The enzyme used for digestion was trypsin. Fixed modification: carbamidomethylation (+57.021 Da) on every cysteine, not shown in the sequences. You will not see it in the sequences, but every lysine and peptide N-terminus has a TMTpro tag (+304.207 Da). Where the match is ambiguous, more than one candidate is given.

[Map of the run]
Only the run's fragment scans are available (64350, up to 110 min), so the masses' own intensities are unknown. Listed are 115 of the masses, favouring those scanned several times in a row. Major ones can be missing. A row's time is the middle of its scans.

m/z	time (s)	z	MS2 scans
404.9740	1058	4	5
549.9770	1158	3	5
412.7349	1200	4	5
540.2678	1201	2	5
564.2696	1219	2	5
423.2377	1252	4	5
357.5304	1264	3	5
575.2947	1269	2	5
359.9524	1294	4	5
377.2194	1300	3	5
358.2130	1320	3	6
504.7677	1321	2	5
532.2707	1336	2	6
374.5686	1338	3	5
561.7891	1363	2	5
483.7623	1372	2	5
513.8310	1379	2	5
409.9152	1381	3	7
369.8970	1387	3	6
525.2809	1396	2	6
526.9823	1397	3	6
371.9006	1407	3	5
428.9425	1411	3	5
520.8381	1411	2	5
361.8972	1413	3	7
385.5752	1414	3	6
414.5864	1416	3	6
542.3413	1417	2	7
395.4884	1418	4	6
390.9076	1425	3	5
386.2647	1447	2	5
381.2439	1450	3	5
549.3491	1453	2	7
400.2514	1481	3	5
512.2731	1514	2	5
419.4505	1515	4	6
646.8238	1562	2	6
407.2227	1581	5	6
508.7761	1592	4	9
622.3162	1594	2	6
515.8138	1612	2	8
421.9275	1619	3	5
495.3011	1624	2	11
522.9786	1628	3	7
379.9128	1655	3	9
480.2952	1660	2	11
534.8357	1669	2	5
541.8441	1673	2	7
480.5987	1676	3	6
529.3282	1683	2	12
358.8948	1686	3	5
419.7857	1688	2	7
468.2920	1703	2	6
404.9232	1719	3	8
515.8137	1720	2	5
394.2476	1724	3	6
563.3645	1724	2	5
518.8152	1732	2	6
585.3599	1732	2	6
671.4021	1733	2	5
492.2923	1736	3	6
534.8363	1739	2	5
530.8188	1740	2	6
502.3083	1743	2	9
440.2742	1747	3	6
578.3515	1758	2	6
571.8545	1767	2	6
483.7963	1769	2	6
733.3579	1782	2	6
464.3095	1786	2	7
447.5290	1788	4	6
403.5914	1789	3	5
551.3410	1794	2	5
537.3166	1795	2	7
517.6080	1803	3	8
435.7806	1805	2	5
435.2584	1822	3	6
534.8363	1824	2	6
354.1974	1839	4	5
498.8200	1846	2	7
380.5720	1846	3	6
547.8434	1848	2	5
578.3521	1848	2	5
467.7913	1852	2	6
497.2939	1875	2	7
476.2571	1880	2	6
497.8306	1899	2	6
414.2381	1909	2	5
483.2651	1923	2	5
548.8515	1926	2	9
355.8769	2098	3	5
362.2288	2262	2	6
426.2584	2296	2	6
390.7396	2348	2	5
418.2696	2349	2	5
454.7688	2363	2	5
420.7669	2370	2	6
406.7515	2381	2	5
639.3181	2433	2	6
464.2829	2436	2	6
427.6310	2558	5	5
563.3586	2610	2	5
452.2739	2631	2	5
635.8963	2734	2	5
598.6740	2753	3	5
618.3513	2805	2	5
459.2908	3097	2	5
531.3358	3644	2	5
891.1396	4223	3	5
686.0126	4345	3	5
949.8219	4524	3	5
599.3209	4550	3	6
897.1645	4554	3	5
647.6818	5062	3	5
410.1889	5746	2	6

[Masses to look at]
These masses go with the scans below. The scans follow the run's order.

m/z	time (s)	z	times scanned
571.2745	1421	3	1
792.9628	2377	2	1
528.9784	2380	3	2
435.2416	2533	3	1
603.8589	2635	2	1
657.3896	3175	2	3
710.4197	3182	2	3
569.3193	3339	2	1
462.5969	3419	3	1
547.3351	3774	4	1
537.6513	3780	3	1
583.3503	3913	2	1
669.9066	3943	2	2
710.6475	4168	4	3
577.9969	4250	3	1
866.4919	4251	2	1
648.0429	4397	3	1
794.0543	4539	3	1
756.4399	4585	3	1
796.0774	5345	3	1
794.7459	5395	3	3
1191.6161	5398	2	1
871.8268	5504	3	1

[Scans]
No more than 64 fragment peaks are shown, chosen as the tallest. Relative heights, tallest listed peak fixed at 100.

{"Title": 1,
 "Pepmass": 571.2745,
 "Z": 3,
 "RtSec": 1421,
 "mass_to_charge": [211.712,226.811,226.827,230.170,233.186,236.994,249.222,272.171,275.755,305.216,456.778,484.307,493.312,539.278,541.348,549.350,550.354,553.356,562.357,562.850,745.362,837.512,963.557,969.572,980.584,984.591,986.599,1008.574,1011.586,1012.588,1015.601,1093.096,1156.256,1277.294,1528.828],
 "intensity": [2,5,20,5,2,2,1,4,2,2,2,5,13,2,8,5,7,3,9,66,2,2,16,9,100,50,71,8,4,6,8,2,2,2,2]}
Possible peptides: unknown

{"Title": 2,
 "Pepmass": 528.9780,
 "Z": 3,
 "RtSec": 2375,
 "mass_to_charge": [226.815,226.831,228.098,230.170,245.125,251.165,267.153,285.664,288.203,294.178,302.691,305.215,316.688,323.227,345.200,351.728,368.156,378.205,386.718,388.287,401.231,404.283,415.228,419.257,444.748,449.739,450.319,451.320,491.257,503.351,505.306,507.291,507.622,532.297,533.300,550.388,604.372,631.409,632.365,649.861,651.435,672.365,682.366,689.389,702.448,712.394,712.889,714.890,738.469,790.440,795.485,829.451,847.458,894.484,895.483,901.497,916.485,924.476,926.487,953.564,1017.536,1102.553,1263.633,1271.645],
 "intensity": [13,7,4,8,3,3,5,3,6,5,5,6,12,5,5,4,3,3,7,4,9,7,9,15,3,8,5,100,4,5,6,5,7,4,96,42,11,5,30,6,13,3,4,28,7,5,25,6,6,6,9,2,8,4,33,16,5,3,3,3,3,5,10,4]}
Possible peptides:
* NNVGTGSTVK (0.99)
Fragment matches: cleaved tag = 305.215 | b1 = 419.257 | y1 = 451.320 | a2 = 505.306 | b2 = 533.300 | y2 = 550.388 | a3 = 604.372 | b3 = 632.365 | y3 = 651.435 | b4-NH3 = 672.365 | b4 = 689.389 | y4 = 738.469 | b5 = 790.440 | y5 = 795.485 | b6-H2O = 829.451 | b6 = 847.458 | b7-H2O = 916.485 | y7 = 953.564 | b8-H2O = 1017.536

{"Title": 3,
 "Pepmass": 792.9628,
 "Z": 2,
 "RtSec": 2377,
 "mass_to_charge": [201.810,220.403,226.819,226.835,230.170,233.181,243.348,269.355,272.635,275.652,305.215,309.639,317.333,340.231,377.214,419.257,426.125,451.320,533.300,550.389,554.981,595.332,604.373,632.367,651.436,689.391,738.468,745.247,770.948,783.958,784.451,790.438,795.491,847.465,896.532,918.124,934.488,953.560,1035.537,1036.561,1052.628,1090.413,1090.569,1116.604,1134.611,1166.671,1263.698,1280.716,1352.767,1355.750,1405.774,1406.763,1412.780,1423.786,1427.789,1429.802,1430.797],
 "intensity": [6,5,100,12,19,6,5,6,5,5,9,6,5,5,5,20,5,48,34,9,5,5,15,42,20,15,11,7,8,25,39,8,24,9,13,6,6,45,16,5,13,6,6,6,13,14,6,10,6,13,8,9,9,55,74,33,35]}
The same neutral mass as scan 2, in a different charge state and at about the same time. Shared peaks include that scan's b5, b6, y1, y2, y3, y4, y5 and y7.
Possible peptides:
* NNVGTGSTVK (0.99)
Fragment matches: cleaved tag = 305.215 | b1 = 419.257 | y1 = 451.320 | b2 = 533.300 | y2 = 550.389 | a3 = 604.373 | b3 = 632.367 | y3 = 651.436 | b4 = 689.391 | y4 = 738.468 | precursor-H2O^2 = 783.958 | precursor-NH3^2 = 784.451 | b5 = 790.438 | y5 = 795.491 | b6 = 847.465 | y6 = 896.532 | b7 = 934.488 | y7 = 953.560 | b8 = 1035.537 | y8 = 1052.628 | b9-H2O = 1116.604 | b9 = 1134.611 | y9 = 1166.671

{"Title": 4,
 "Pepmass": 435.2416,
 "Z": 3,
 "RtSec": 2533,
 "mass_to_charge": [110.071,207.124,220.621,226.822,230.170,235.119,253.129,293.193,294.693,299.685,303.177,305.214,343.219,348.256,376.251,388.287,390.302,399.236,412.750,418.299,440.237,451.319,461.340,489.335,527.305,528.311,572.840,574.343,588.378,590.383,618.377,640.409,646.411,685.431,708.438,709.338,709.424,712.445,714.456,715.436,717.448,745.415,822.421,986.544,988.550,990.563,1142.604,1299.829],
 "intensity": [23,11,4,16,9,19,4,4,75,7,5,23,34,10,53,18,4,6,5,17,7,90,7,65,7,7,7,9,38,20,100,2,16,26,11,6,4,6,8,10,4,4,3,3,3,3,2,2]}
Possible peptides:
* LLDAM(ox)HQR (0.90)
Fragment matches: imm. H = 110.071 | y3^2 = 220.621 | y2 = 303.177 | cleaved tag = 305.214 | a1 = 390.302 | b1 = 418.299 | y3 = 440.237 | b3 = 646.411 | y6-CH4SO = 709.338 | b4 = 717.448 | y7-CH4SO = 822.421

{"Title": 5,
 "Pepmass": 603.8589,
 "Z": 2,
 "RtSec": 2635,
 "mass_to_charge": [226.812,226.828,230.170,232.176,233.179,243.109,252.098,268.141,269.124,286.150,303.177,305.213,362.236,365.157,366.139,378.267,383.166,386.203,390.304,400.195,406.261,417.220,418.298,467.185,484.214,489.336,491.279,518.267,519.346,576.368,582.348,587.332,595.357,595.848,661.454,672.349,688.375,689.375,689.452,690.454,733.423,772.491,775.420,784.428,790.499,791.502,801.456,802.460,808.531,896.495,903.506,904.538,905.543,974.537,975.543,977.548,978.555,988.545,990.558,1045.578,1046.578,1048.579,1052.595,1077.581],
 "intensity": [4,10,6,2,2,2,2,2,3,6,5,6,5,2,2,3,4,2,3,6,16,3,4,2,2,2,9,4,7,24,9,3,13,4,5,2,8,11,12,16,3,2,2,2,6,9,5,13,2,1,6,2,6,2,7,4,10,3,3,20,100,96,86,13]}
Possible peptides:
* TIGITNQR (0.99)
Fragment matches: y2-NH3 = 286.150 | y2 = 303.177 | cleaved tag = 305.213 | a1 = 378.267 | y3-NH3 = 400.195 | b1 = 406.261 | y3 = 417.220 | y4 = 518.267 | b2 = 519.346 | b3 = 576.368 | a4 = 661.454 | y6 = 688.375 | b4 = 689.452 | b5-H2O = 772.491 | y7-NH3 = 784.428 | b5 = 790.499 | y7 = 801.456 | b6 = 904.538

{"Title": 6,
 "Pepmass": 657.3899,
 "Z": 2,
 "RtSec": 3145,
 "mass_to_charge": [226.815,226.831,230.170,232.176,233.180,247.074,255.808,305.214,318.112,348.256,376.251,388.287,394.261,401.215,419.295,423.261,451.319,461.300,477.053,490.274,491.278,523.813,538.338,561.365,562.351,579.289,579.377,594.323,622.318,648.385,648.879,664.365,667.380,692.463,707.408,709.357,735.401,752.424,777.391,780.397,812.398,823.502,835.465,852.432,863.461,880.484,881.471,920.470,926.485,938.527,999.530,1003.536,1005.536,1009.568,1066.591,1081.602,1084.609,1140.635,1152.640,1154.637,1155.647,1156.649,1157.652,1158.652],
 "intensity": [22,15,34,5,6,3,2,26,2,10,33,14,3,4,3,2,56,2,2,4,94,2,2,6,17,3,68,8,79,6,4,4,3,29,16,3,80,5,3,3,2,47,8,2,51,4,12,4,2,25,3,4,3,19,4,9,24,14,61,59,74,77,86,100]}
Possible peptides: unassigned

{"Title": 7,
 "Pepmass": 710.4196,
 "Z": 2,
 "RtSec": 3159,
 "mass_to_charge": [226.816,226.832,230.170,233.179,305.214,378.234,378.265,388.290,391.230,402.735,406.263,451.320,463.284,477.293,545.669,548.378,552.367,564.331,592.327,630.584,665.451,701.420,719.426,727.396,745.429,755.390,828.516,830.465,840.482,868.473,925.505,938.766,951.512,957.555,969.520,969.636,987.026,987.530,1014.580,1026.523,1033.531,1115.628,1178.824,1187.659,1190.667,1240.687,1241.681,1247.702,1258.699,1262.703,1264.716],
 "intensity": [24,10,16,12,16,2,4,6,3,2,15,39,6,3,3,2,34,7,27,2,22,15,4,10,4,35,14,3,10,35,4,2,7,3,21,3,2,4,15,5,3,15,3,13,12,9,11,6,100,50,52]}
Possible peptides:
* TGEYLTK (0.99)
Fragment matches: cleaved tag = 305.214 | a1 = 378.265 | b1 = 406.263 | y1 = 451.320 | b2 = 463.284 | y2 = 552.367 | a3 = 564.331 | b3 = 592.327 | y3 = 665.451 | precursor-H2O^2 = 701.420 | a4 = 727.396 | b4 = 755.390 | y4 = 828.516 | a5 = 840.482 | b5 = 868.473 | b6-H2O = 951.512 | y5 = 957.555 | b6 = 969.520 | y6 = 1014.580

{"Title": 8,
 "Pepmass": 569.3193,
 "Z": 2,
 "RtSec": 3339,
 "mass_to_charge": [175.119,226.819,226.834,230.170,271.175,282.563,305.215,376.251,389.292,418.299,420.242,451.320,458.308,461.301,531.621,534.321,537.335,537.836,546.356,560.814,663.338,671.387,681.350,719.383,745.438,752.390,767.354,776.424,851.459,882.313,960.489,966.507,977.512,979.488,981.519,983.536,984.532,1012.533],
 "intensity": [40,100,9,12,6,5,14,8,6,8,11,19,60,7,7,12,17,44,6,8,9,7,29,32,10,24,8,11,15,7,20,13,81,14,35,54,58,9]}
Possible peptides: unassigned

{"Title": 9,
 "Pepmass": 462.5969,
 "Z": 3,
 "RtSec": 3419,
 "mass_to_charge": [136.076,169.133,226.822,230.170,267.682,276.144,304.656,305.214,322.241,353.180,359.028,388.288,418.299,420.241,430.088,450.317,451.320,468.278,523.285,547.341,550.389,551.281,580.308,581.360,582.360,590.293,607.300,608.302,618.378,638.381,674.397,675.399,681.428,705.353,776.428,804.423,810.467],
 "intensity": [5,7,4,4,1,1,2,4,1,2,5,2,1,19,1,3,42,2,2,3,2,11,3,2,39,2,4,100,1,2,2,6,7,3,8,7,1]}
Possible peptides:
* DMGPVMK (0.99)
Fragment matches: cleaved tag = 305.214 | b1 = 420.241 | y1 = 451.320 | a2 = 523.285 | b2 = 551.281 | a3 = 580.308 | y2 = 582.360 | b3-H2O = 590.293 | b3 = 608.302 | y3 = 681.428 | b4 = 705.353 | a5 = 776.428 | b5 = 804.423

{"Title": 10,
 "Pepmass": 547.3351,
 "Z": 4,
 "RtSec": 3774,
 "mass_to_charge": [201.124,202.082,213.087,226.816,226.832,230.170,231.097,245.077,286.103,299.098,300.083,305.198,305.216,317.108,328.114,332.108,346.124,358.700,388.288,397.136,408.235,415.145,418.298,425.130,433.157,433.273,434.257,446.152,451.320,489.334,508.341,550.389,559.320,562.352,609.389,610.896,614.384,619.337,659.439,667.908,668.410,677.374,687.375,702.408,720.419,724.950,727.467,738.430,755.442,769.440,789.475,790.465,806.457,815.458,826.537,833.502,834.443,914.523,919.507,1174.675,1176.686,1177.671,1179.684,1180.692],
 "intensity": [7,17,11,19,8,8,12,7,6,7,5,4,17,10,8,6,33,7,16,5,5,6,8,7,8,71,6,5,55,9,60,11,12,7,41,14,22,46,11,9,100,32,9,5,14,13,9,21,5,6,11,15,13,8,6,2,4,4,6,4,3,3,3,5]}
Possible peptides:
* QIIEKDLETGK (0.99)
Fragment matches: int(ET-H2O) = 213.087 | int(ET) = 231.097 | y3^2 = 305.198 | cleaved tag = 305.216 | b1 = 433.273 | y1 = 451.320 | y2 = 508.341 | int(EK) = 562.352 | y3 = 609.389 | b5^2 = 610.896 | b3 = 659.439 | b6^2 = 668.410 | int(EKD) = 677.374 | y4-H2O = 720.419 | b7^2 = 724.950 | y4 = 738.430 | y8-H2O^2 = 755.442 | b8^2 = 789.475 | int(IEKD) = 790.465 | y5-H2O = 833.502

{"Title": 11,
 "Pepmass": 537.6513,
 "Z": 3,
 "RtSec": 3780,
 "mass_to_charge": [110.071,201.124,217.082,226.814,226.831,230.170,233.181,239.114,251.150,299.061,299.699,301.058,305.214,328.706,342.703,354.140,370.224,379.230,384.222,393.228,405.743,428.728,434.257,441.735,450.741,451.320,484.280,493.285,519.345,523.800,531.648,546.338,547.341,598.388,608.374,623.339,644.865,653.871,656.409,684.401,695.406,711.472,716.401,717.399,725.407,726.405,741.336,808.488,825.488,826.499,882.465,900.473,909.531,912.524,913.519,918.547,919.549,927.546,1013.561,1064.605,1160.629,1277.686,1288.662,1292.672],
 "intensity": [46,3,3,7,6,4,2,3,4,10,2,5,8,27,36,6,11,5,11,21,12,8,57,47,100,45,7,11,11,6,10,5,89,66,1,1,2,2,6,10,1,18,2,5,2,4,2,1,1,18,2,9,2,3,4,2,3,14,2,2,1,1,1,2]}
Possible peptides:
* ELHTDIFK (0.99)
Fragment matches: imm. H = 110.071 | int(TD) = 217.082 | int(HT) = 239.114 | int(LH) = 251.150 | y2^2 = 299.699 | cleaved tag = 305.214 | b3^2 = 342.703 | int(HTD) = 354.140 | b4-H2O^2 = 384.222 | b4^2 = 393.228 | b1 = 434.257 | b5-H2O^2 = 441.735 | b5^2 = 450.741 | y1 = 451.320 | a2 = 519.345 | y6-H2O^2 = 523.800 | precursor-H2O^3 = 531.648 | b2 = 547.341 | y2 = 598.388 | a3 = 656.409 | b3 = 684.401 | y3 = 711.472 | y4-H2O = 808.488 | y4 = 826.499 | b5-H2O = 882.465 | b5 = 900.473 | y5-H2O = 909.531 | y5 = 927.546 | b6 = 1013.561 | y6 = 1064.605 | b7 = 1160.629

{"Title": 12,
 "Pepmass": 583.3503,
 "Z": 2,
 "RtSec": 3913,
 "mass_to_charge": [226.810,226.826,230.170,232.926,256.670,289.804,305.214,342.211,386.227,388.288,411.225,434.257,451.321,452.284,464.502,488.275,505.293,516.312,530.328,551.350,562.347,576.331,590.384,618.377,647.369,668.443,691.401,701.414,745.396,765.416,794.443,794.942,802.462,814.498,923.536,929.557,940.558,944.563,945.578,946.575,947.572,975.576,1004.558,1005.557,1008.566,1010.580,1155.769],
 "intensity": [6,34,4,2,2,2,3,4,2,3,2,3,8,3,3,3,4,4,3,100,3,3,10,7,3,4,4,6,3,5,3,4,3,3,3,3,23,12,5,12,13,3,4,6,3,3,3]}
Possible peptides:
* EAIM(ox)LLR (0.90)
Fragment matches: cleaved tag = 305.214 | b1 = 434.257 | b2 = 505.293 | precursor-CH4SO^2 = 551.350 | a3 = 590.384 | b3 = 618.377 | y6-CH4SO = 668.443 | b4-CH4SO = 701.414 | b4 = 765.416 | b5-CH4SO = 814.498

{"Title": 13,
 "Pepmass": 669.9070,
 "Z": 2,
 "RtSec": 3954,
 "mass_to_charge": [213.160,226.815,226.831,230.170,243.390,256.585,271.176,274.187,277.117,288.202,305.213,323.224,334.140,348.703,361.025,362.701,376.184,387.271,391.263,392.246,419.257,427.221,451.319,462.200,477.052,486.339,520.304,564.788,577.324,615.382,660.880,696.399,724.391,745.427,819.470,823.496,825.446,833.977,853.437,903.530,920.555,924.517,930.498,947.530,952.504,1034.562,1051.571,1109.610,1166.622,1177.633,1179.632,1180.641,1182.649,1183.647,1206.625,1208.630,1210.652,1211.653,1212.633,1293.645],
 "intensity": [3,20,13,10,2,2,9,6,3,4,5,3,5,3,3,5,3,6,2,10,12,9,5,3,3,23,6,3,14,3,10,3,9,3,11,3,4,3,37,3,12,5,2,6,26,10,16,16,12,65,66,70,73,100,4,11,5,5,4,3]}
Possible peptides:
* NPPPLLEVR (0.90)
Fragment matches: y2 = 274.187 | cleaved tag = 305.213 | a1 = 391.263 | b1 = 419.257 | b5 = 823.496 | y8-NH3 = 903.530 | y8 = 920.555
Apparently also in the isolation window: SQGFEVVLR, charge 2, m/z 669.89; its peaks: y2 = 288.202 | y3 = 387.271 | y4 = 486.339 | b2 = 520.304 | b3 = 577.324 | y5 = 615.382 | b4 = 724.391 | y7 = 819.470 | b5 = 853.437 | y8 = 947.530 | b6 = 952.504 | b7 = 1051.571

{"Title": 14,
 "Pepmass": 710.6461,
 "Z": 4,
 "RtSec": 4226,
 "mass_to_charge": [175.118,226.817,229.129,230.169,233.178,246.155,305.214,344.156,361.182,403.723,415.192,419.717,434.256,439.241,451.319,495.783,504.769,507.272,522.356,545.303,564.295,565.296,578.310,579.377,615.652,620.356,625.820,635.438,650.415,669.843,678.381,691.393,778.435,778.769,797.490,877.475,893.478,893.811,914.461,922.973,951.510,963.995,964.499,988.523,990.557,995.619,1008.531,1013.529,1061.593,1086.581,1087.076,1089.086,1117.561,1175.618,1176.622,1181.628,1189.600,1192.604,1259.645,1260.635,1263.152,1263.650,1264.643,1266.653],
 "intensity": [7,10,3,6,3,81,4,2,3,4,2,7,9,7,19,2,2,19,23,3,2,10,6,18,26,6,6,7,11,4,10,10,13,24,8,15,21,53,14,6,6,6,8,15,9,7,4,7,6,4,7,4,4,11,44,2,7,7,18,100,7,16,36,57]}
Possible peptides:
* SDLMPIREERPTDVVFAGAK (0.90)
Fragment matches: cleaved tag = 305.214 | int(REE) = 415.192 | y1 = 451.319 | b2 = 507.272 | y2 = 522.356 | y3 = 579.377 | b13^3 = 615.652 | b3 = 620.356 | y4 = 650.415 | y18^3 = 778.435 | y18^3 13C = 778.769 | y5 = 797.490 | b13-NH3^2 = 914.461 | b13^2 = 922.973 | b14-NH3^2 = 963.995 | b14-NH3^2 13C = 964.499 | y7 = 995.619 | b15-NH3^2 = 1013.529 | b16-H2O^2 = 1086.581 | b16-H2O^2 13C = 1087.076
Apparently also in the isolation window: EMIQALADAR, charge 2, m/z 711.39; its peaks: y1 = 175.118 | y2 = 246.155 | y3 = 361.182 | y5 = 545.303 | b2 = 565.296 | b3 = 678.381 | b5 = 877.475 | y9 = 988.523 | b6 = 990.557 | b7 = 1061.593 | b8 = 1176.622

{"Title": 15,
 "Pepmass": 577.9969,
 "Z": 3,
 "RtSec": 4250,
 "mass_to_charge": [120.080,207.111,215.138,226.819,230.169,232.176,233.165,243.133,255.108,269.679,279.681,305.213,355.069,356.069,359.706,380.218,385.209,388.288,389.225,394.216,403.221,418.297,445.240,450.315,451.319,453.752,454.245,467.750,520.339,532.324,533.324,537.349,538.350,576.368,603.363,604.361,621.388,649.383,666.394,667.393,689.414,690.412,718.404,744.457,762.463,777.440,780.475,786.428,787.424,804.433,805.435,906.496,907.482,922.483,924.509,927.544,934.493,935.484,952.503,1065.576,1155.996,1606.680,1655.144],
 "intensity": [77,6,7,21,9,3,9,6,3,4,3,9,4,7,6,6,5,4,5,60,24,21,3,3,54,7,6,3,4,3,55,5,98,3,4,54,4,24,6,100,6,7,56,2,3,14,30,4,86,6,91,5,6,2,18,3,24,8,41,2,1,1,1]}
Possible peptides:
* LDANSFIESK (0.99)
Fragment matches: imm. F = 120.080 | int(IE-CO) = 215.138 | int(IE) = 243.133 | y2^2 = 269.679 | cleaved tag = 305.213 | b1 = 418.297 | y1 = 451.319 | y2-H2O = 520.339 | b2 = 533.324 | y2 = 538.350 | a3 = 576.368 | b3 = 604.361 | y3-H2O = 649.383 | y3 = 667.393 | a4 = 690.412 | b4 = 718.404 | y4-H2O = 762.463 | a5 = 777.440 | y4 = 780.475 | b5-H2O = 787.424 | b5 = 805.435 | a6 = 924.509 | y5 = 927.544 | b6-H2O = 934.493 | b6-NH3 = 935.484 | b6 = 952.503

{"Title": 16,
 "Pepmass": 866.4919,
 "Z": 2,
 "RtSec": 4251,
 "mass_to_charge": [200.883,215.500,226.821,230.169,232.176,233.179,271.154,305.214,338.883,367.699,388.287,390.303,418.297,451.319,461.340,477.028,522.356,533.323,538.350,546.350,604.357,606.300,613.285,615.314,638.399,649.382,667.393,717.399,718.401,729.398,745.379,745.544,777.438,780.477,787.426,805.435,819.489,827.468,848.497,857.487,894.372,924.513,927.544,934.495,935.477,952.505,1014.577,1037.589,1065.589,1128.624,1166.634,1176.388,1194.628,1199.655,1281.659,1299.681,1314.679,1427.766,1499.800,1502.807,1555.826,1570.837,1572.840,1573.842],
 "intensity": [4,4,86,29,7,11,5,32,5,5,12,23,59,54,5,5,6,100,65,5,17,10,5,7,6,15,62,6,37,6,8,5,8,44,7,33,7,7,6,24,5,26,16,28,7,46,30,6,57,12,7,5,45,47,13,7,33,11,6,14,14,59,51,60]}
Same neutral mass as scan 15, at another charge and at about the same time. Shared peaks include scan 15's b4, b5, b6, y1, y2, y3, y4 and y5.
Possible peptides:
* LDANSFIESK (0.99)
Fragment matches: cleaved tag = 305.214 | a1 = 390.303 | b1 = 418.297 | y1 = 451.319 | b2 = 533.323 | y2 = 538.350 | b3 = 604.357 | y3-H2O = 649.382 | y3 = 667.393 | b4 = 718.401 | a5 = 777.438 | y4 = 780.477 | b5-H2O = 787.426 | b5 = 805.435 | precursor-H2O^2 = 857.487 | a6 = 924.513 | y5 = 927.544 | b6-H2O = 934.495 | b6-NH3 = 935.477 | b6 = 952.505 | y6 = 1014.577 | a7 = 1037.589 | b7 = 1065.589 | y7 = 1128.624 | a8 = 1166.634 | b8 = 1194.628 | y8 = 1199.655 | b9 = 1281.659 | y9 = 1314.679

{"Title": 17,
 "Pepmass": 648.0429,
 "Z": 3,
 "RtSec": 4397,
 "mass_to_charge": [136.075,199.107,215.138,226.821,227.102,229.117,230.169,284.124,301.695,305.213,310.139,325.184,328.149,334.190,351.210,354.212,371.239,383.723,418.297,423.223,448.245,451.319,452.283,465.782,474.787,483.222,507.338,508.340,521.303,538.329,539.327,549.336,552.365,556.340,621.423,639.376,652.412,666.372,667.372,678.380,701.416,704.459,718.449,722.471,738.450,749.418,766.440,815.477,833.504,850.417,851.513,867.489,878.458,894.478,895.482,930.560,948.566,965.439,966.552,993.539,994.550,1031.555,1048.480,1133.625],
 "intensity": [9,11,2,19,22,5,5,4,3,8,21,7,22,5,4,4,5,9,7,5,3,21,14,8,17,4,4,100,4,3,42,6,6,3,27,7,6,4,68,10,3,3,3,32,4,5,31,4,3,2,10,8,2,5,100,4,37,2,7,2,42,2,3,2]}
Possible peptides:
* FSQVEVPETLGK (0.99)
Fragment matches: int(PE-CO) = 199.107 | int(TL) = 215.138 | int(PE) = 227.102 | int(VE) = 229.117 | cleaved tag = 305.213 | int(PET-H2O) = 310.139 | int(PET) = 328.149 | y1 = 451.319 | b1 = 452.283 | y6-H2O^2 = 465.782 | y6^2 = 474.787 | y2 = 508.340 | b2-H2O = 521.303 | y3 = 621.423 | a3 = 639.376 | b3 = 667.372 | y4-H2O = 704.459 | y4 = 722.471 | a4 = 738.450 | b4-NH3 = 749.418 | b4 = 766.440 | y5-H2O = 833.504 | y5 = 851.513 | a5 = 867.489 | b5-NH3 = 878.458 | b5 = 895.482 | y6-H2O = 930.560 | y6 = 948.566 | a6 = 966.552 | b6 = 994.550

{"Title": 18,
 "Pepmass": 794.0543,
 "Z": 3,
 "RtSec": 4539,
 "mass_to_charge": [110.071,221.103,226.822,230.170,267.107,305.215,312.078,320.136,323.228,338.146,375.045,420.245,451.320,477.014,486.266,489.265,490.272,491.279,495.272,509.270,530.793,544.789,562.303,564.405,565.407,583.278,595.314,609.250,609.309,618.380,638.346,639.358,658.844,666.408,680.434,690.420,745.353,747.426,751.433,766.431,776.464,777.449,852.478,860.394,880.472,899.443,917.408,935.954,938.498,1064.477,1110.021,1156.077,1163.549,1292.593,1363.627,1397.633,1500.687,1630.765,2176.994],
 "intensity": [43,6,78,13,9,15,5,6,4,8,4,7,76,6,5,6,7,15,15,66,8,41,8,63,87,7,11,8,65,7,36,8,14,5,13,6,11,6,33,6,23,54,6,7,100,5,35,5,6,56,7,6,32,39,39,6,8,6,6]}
Possible peptides:
* DAFLEHAEVFGNYYGTSR (0.99)
Fragment matches: imm. H = 110.071 | int(EH) = 267.107 | cleaved tag = 305.215 | int(EHA-H2O) = 320.136 | int(EHA) = 338.146 | b1 = 420.245 | b2 = 491.279 | b6^2 = 509.270 | b7^2 = 544.789 | y5 = 583.278 | b8^2 = 609.309 | b3 = 638.346 | b9^2 = 658.844 | b4 = 751.433 | a5 = 852.478 | y7 = 860.394 | b5 = 880.472 | b13^2 = 899.443 | y8 = 917.408 | y9 = 1064.477 | y10 = 1163.549 | y11 = 1292.593 | y12 = 1363.627 | y13 = 1500.687

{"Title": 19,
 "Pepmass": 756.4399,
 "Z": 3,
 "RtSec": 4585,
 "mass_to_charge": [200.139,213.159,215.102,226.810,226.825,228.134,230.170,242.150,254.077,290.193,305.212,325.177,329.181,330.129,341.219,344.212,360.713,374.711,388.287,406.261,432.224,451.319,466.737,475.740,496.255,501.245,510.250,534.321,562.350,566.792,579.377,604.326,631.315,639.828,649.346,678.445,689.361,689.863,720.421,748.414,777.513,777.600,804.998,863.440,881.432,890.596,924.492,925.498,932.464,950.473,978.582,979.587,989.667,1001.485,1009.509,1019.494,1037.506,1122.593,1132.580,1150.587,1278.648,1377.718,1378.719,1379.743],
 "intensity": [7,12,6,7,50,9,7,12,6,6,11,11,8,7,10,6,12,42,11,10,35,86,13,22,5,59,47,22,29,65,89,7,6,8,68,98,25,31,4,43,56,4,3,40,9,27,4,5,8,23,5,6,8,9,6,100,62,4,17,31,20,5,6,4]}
Possible peptides:
* TQDVDSSIQVLVVQK (0.99)
Fragment matches: int(QV-CO) = 200.139 | int(VL) = 213.159 | int(DV) = 215.102 | int(QV) = 228.134 | int(IQ) = 242.150 | y2^2 = 290.193 | cleaved tag = 305.212 | int(SIQ) = 329.181 | int(DVD) = 330.129 | int(IQV) = 341.219 | b1 = 406.261 | y1 = 451.319 | b2 = 534.321 | y2-NH3 = 562.350 | y2 = 579.377 | b3 = 649.346 | y3 = 678.445 | a4 = 720.421 | b4 = 748.414 | y4 = 777.513 | b5 = 863.440 | y5 = 890.596 | b6-H2O = 932.464 | b6 = 950.473 | y6 = 989.667 | a7 = 1009.509 | b7-H2O = 1019.494 | b7 = 1037.506 | a8 = 1122.593 | b8-H2O = 1132.580 | b8 = 1150.587 | b9 = 1278.648 | b10 = 1377.718 | b10 13C = 1378.719

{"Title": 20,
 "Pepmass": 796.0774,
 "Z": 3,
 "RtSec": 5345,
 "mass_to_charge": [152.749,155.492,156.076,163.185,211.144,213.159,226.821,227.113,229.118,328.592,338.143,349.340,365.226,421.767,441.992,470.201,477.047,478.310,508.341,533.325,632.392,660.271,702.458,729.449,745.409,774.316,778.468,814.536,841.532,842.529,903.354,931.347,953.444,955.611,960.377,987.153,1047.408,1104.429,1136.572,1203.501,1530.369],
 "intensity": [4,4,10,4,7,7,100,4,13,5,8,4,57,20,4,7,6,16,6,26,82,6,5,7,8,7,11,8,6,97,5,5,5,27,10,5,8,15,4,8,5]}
Possible peptides:
* LDVPLLVEVGSGENW(kyn)DQAH (0.65)
* IDVPLLVEVGSGENW(kyn)DQAH (0.25)
Fragment matches (best match): y1 = 156.076 | int(PL) = 211.144 | int(LV) = 213.159 | y2 = 227.113 | int(VE) = 229.118 | y3-NH3 = 338.143 | y4 = 470.201 | b2 = 533.325 | b3 = 632.392 | y5 = 660.271 | b4 = 729.449 | y6 = 774.316 | a5 = 814.536 | b5 = 842.529 | y7 = 903.354 | b6 = 955.611 | y8 = 960.377 | y9 = 1047.408 | y10 = 1104.429 | y11 = 1203.501

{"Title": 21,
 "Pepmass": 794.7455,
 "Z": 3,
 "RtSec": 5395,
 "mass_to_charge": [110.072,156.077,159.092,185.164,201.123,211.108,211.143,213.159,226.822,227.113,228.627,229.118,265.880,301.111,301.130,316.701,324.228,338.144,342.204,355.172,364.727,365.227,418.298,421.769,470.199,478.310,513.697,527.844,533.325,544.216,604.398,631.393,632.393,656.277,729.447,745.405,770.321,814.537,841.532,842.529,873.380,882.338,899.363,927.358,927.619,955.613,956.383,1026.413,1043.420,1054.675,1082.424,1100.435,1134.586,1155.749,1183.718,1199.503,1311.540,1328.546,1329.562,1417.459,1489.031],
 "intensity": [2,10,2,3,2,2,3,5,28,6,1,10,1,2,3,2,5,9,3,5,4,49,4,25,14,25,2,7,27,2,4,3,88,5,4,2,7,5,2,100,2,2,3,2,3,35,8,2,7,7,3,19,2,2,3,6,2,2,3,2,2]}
Possible peptides:
* LDVPLLVEVGSGENWDQAH (0.50)
* IDVPLLVEVGSGENWDQAH (0.50)
Fragment matches (best match): imm. H = 110.072 | y1 = 156.077 | imm. W = 159.092 | int(LV-CO) = 185.164 | int(VE-CO) = 201.123 | int(VE-H2O) = 211.108 | int(PL) = 211.143 | int(LV) = 213.159 | y2 = 227.113 | int(VE) = 229.118 | int(GEN) = 301.111 | int(NW) = 301.130 | int(PLL) = 324.228 | y3-NH3 = 338.144 | int(LVE) = 342.204 | y3 = 355.172 | b1 = 418.298 | y4 = 470.199 | y9-NH3^2 = 513.697 | b2 = 533.325 | int(NWDQ) = 544.216 | a3 = 604.398 | b3 = 632.393 | y5 = 656.277 | b4 = 729.447 | y6 = 770.321 | a5 = 814.537 | b5 = 842.529 | y7-NH3 = 882.338 | y7 = 899.363 | a6 = 927.619 | b6 = 955.613 | y8 = 956.383 | y9 = 1043.420 | b7 = 1054.675 | y10-H2O = 1082.424 | y10 = 1100.435 | b8 = 1183.718 | y11 = 1199.503 | y12 = 1328.546

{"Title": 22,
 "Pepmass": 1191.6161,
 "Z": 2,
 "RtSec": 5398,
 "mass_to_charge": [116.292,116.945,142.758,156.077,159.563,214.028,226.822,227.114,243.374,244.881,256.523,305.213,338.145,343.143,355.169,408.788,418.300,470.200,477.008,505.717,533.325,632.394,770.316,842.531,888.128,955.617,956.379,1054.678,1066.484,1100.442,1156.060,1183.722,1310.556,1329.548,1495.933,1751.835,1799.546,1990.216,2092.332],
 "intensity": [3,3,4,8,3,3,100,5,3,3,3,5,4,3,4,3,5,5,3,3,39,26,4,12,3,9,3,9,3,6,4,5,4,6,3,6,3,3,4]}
Possible peptides:
* LDVPLLVEVGSGENWDQAH (0.50)
* IDVPLLVEVGSGENWDQAH (0.50)
Fragment matches (best match): y1 = 156.077 | y2 = 227.114 | cleaved tag = 305.213 | y3-NH3 = 338.145 | y3 = 355.169 | b1 = 418.300 | y4 = 470.200 | b2 = 533.325 | b3 = 632.394 | y6 = 770.316 | b5 = 842.531 | b6 = 955.617 | y8 = 956.379 | b7 = 1054.678 | y10 = 1100.442 | b8 = 1183.722 | y12-H2O = 1310.556

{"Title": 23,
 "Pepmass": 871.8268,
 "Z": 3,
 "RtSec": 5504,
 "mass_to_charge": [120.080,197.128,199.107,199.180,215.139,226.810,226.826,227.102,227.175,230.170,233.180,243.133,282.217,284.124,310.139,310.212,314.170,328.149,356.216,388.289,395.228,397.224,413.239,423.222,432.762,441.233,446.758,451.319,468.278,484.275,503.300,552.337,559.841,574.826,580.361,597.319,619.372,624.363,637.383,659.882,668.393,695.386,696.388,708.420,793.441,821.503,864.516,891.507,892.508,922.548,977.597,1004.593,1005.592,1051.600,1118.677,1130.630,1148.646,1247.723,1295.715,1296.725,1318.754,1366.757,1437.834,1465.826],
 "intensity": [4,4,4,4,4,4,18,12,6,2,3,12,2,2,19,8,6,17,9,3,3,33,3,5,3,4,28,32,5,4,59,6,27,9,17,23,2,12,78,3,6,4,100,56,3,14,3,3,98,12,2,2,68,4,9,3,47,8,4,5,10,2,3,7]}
Possible peptides:
* YEVPVIIEAFPETLAGEK (0.99)
Fragment matches: imm. F = 120.080 | int(VP) = 197.128 | int(PE-CO) = 199.107 | int(II-CO) = 199.180 | int(TL) = 215.139 | int(PE) = 227.102 | int(II) = 227.175 | int(IE) = 243.133 | int(PET-H2O) = 310.139 | int(PVI) = 310.212 | int(IEA) = 314.170 | int(PET) = 328.149 | int(IIE) = 356.216 | int(PETL) = 441.233 | y1 = 451.319 | b1 = 468.278 | int(PVIIE) = 552.337 | y8^2 = 574.826 | y2 = 580.361 | b2 = 597.319 | y3-H2O = 619.372 | y3 = 637.383 | a3 = 668.393 | b3 = 696.388 | y4 = 708.420 | b4 = 793.441 | y5 = 821.503 | a5 = 864.516 | b5 = 892.508 | y6 = 922.548 | a6 = 977.597 | b6 = 1005.592 | y7 = 1051.600 | b7 = 1118.677 | y8-H2O = 1130.630 | y8 = 1148.646 | b8 = 1247.723 | y9 = 1295.715 | y9 13C = 1296.725 | b9 = 1318.754 | y10 = 1366.757 | a10 = 1437.834 | b10 = 1465.826

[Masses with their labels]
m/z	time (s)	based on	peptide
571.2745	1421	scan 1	unlabelled
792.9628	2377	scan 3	NNVGTGSTVK
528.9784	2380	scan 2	NNVGTGSTVK
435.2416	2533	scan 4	LLDAM(ox)HQR
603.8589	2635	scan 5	TIGITNQR
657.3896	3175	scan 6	unlabelled
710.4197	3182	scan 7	TGEYLTK
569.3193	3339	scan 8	unlabelled
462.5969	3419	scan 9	DMGPVMK
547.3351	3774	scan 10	QIIEKDLETGK
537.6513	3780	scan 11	ELHTDIFK
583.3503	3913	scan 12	EAIM(ox)LLR
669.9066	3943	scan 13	NPPPLLEVR
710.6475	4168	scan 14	SDLMPIREERPTDVVFAGAK
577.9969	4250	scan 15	LDANSFIESK
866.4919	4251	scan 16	LDANSFIESK
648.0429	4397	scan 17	FSQVEVPETLGK
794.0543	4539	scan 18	DAFLEHAEVFGNYYGTSR
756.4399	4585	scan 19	TQDVDSSIQVLVVQK
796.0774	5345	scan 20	LDVPLLVEVGSGENW(kyn)DQAH (I or L uncertain)
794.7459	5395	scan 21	LDVPLLVEVGSGENWDQAH (I or L uncertain)
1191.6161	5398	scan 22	LDVPLLVEVGSGENWDQAH (I or L uncertain)
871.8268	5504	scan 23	YEVPVIIEAFPETLAGEK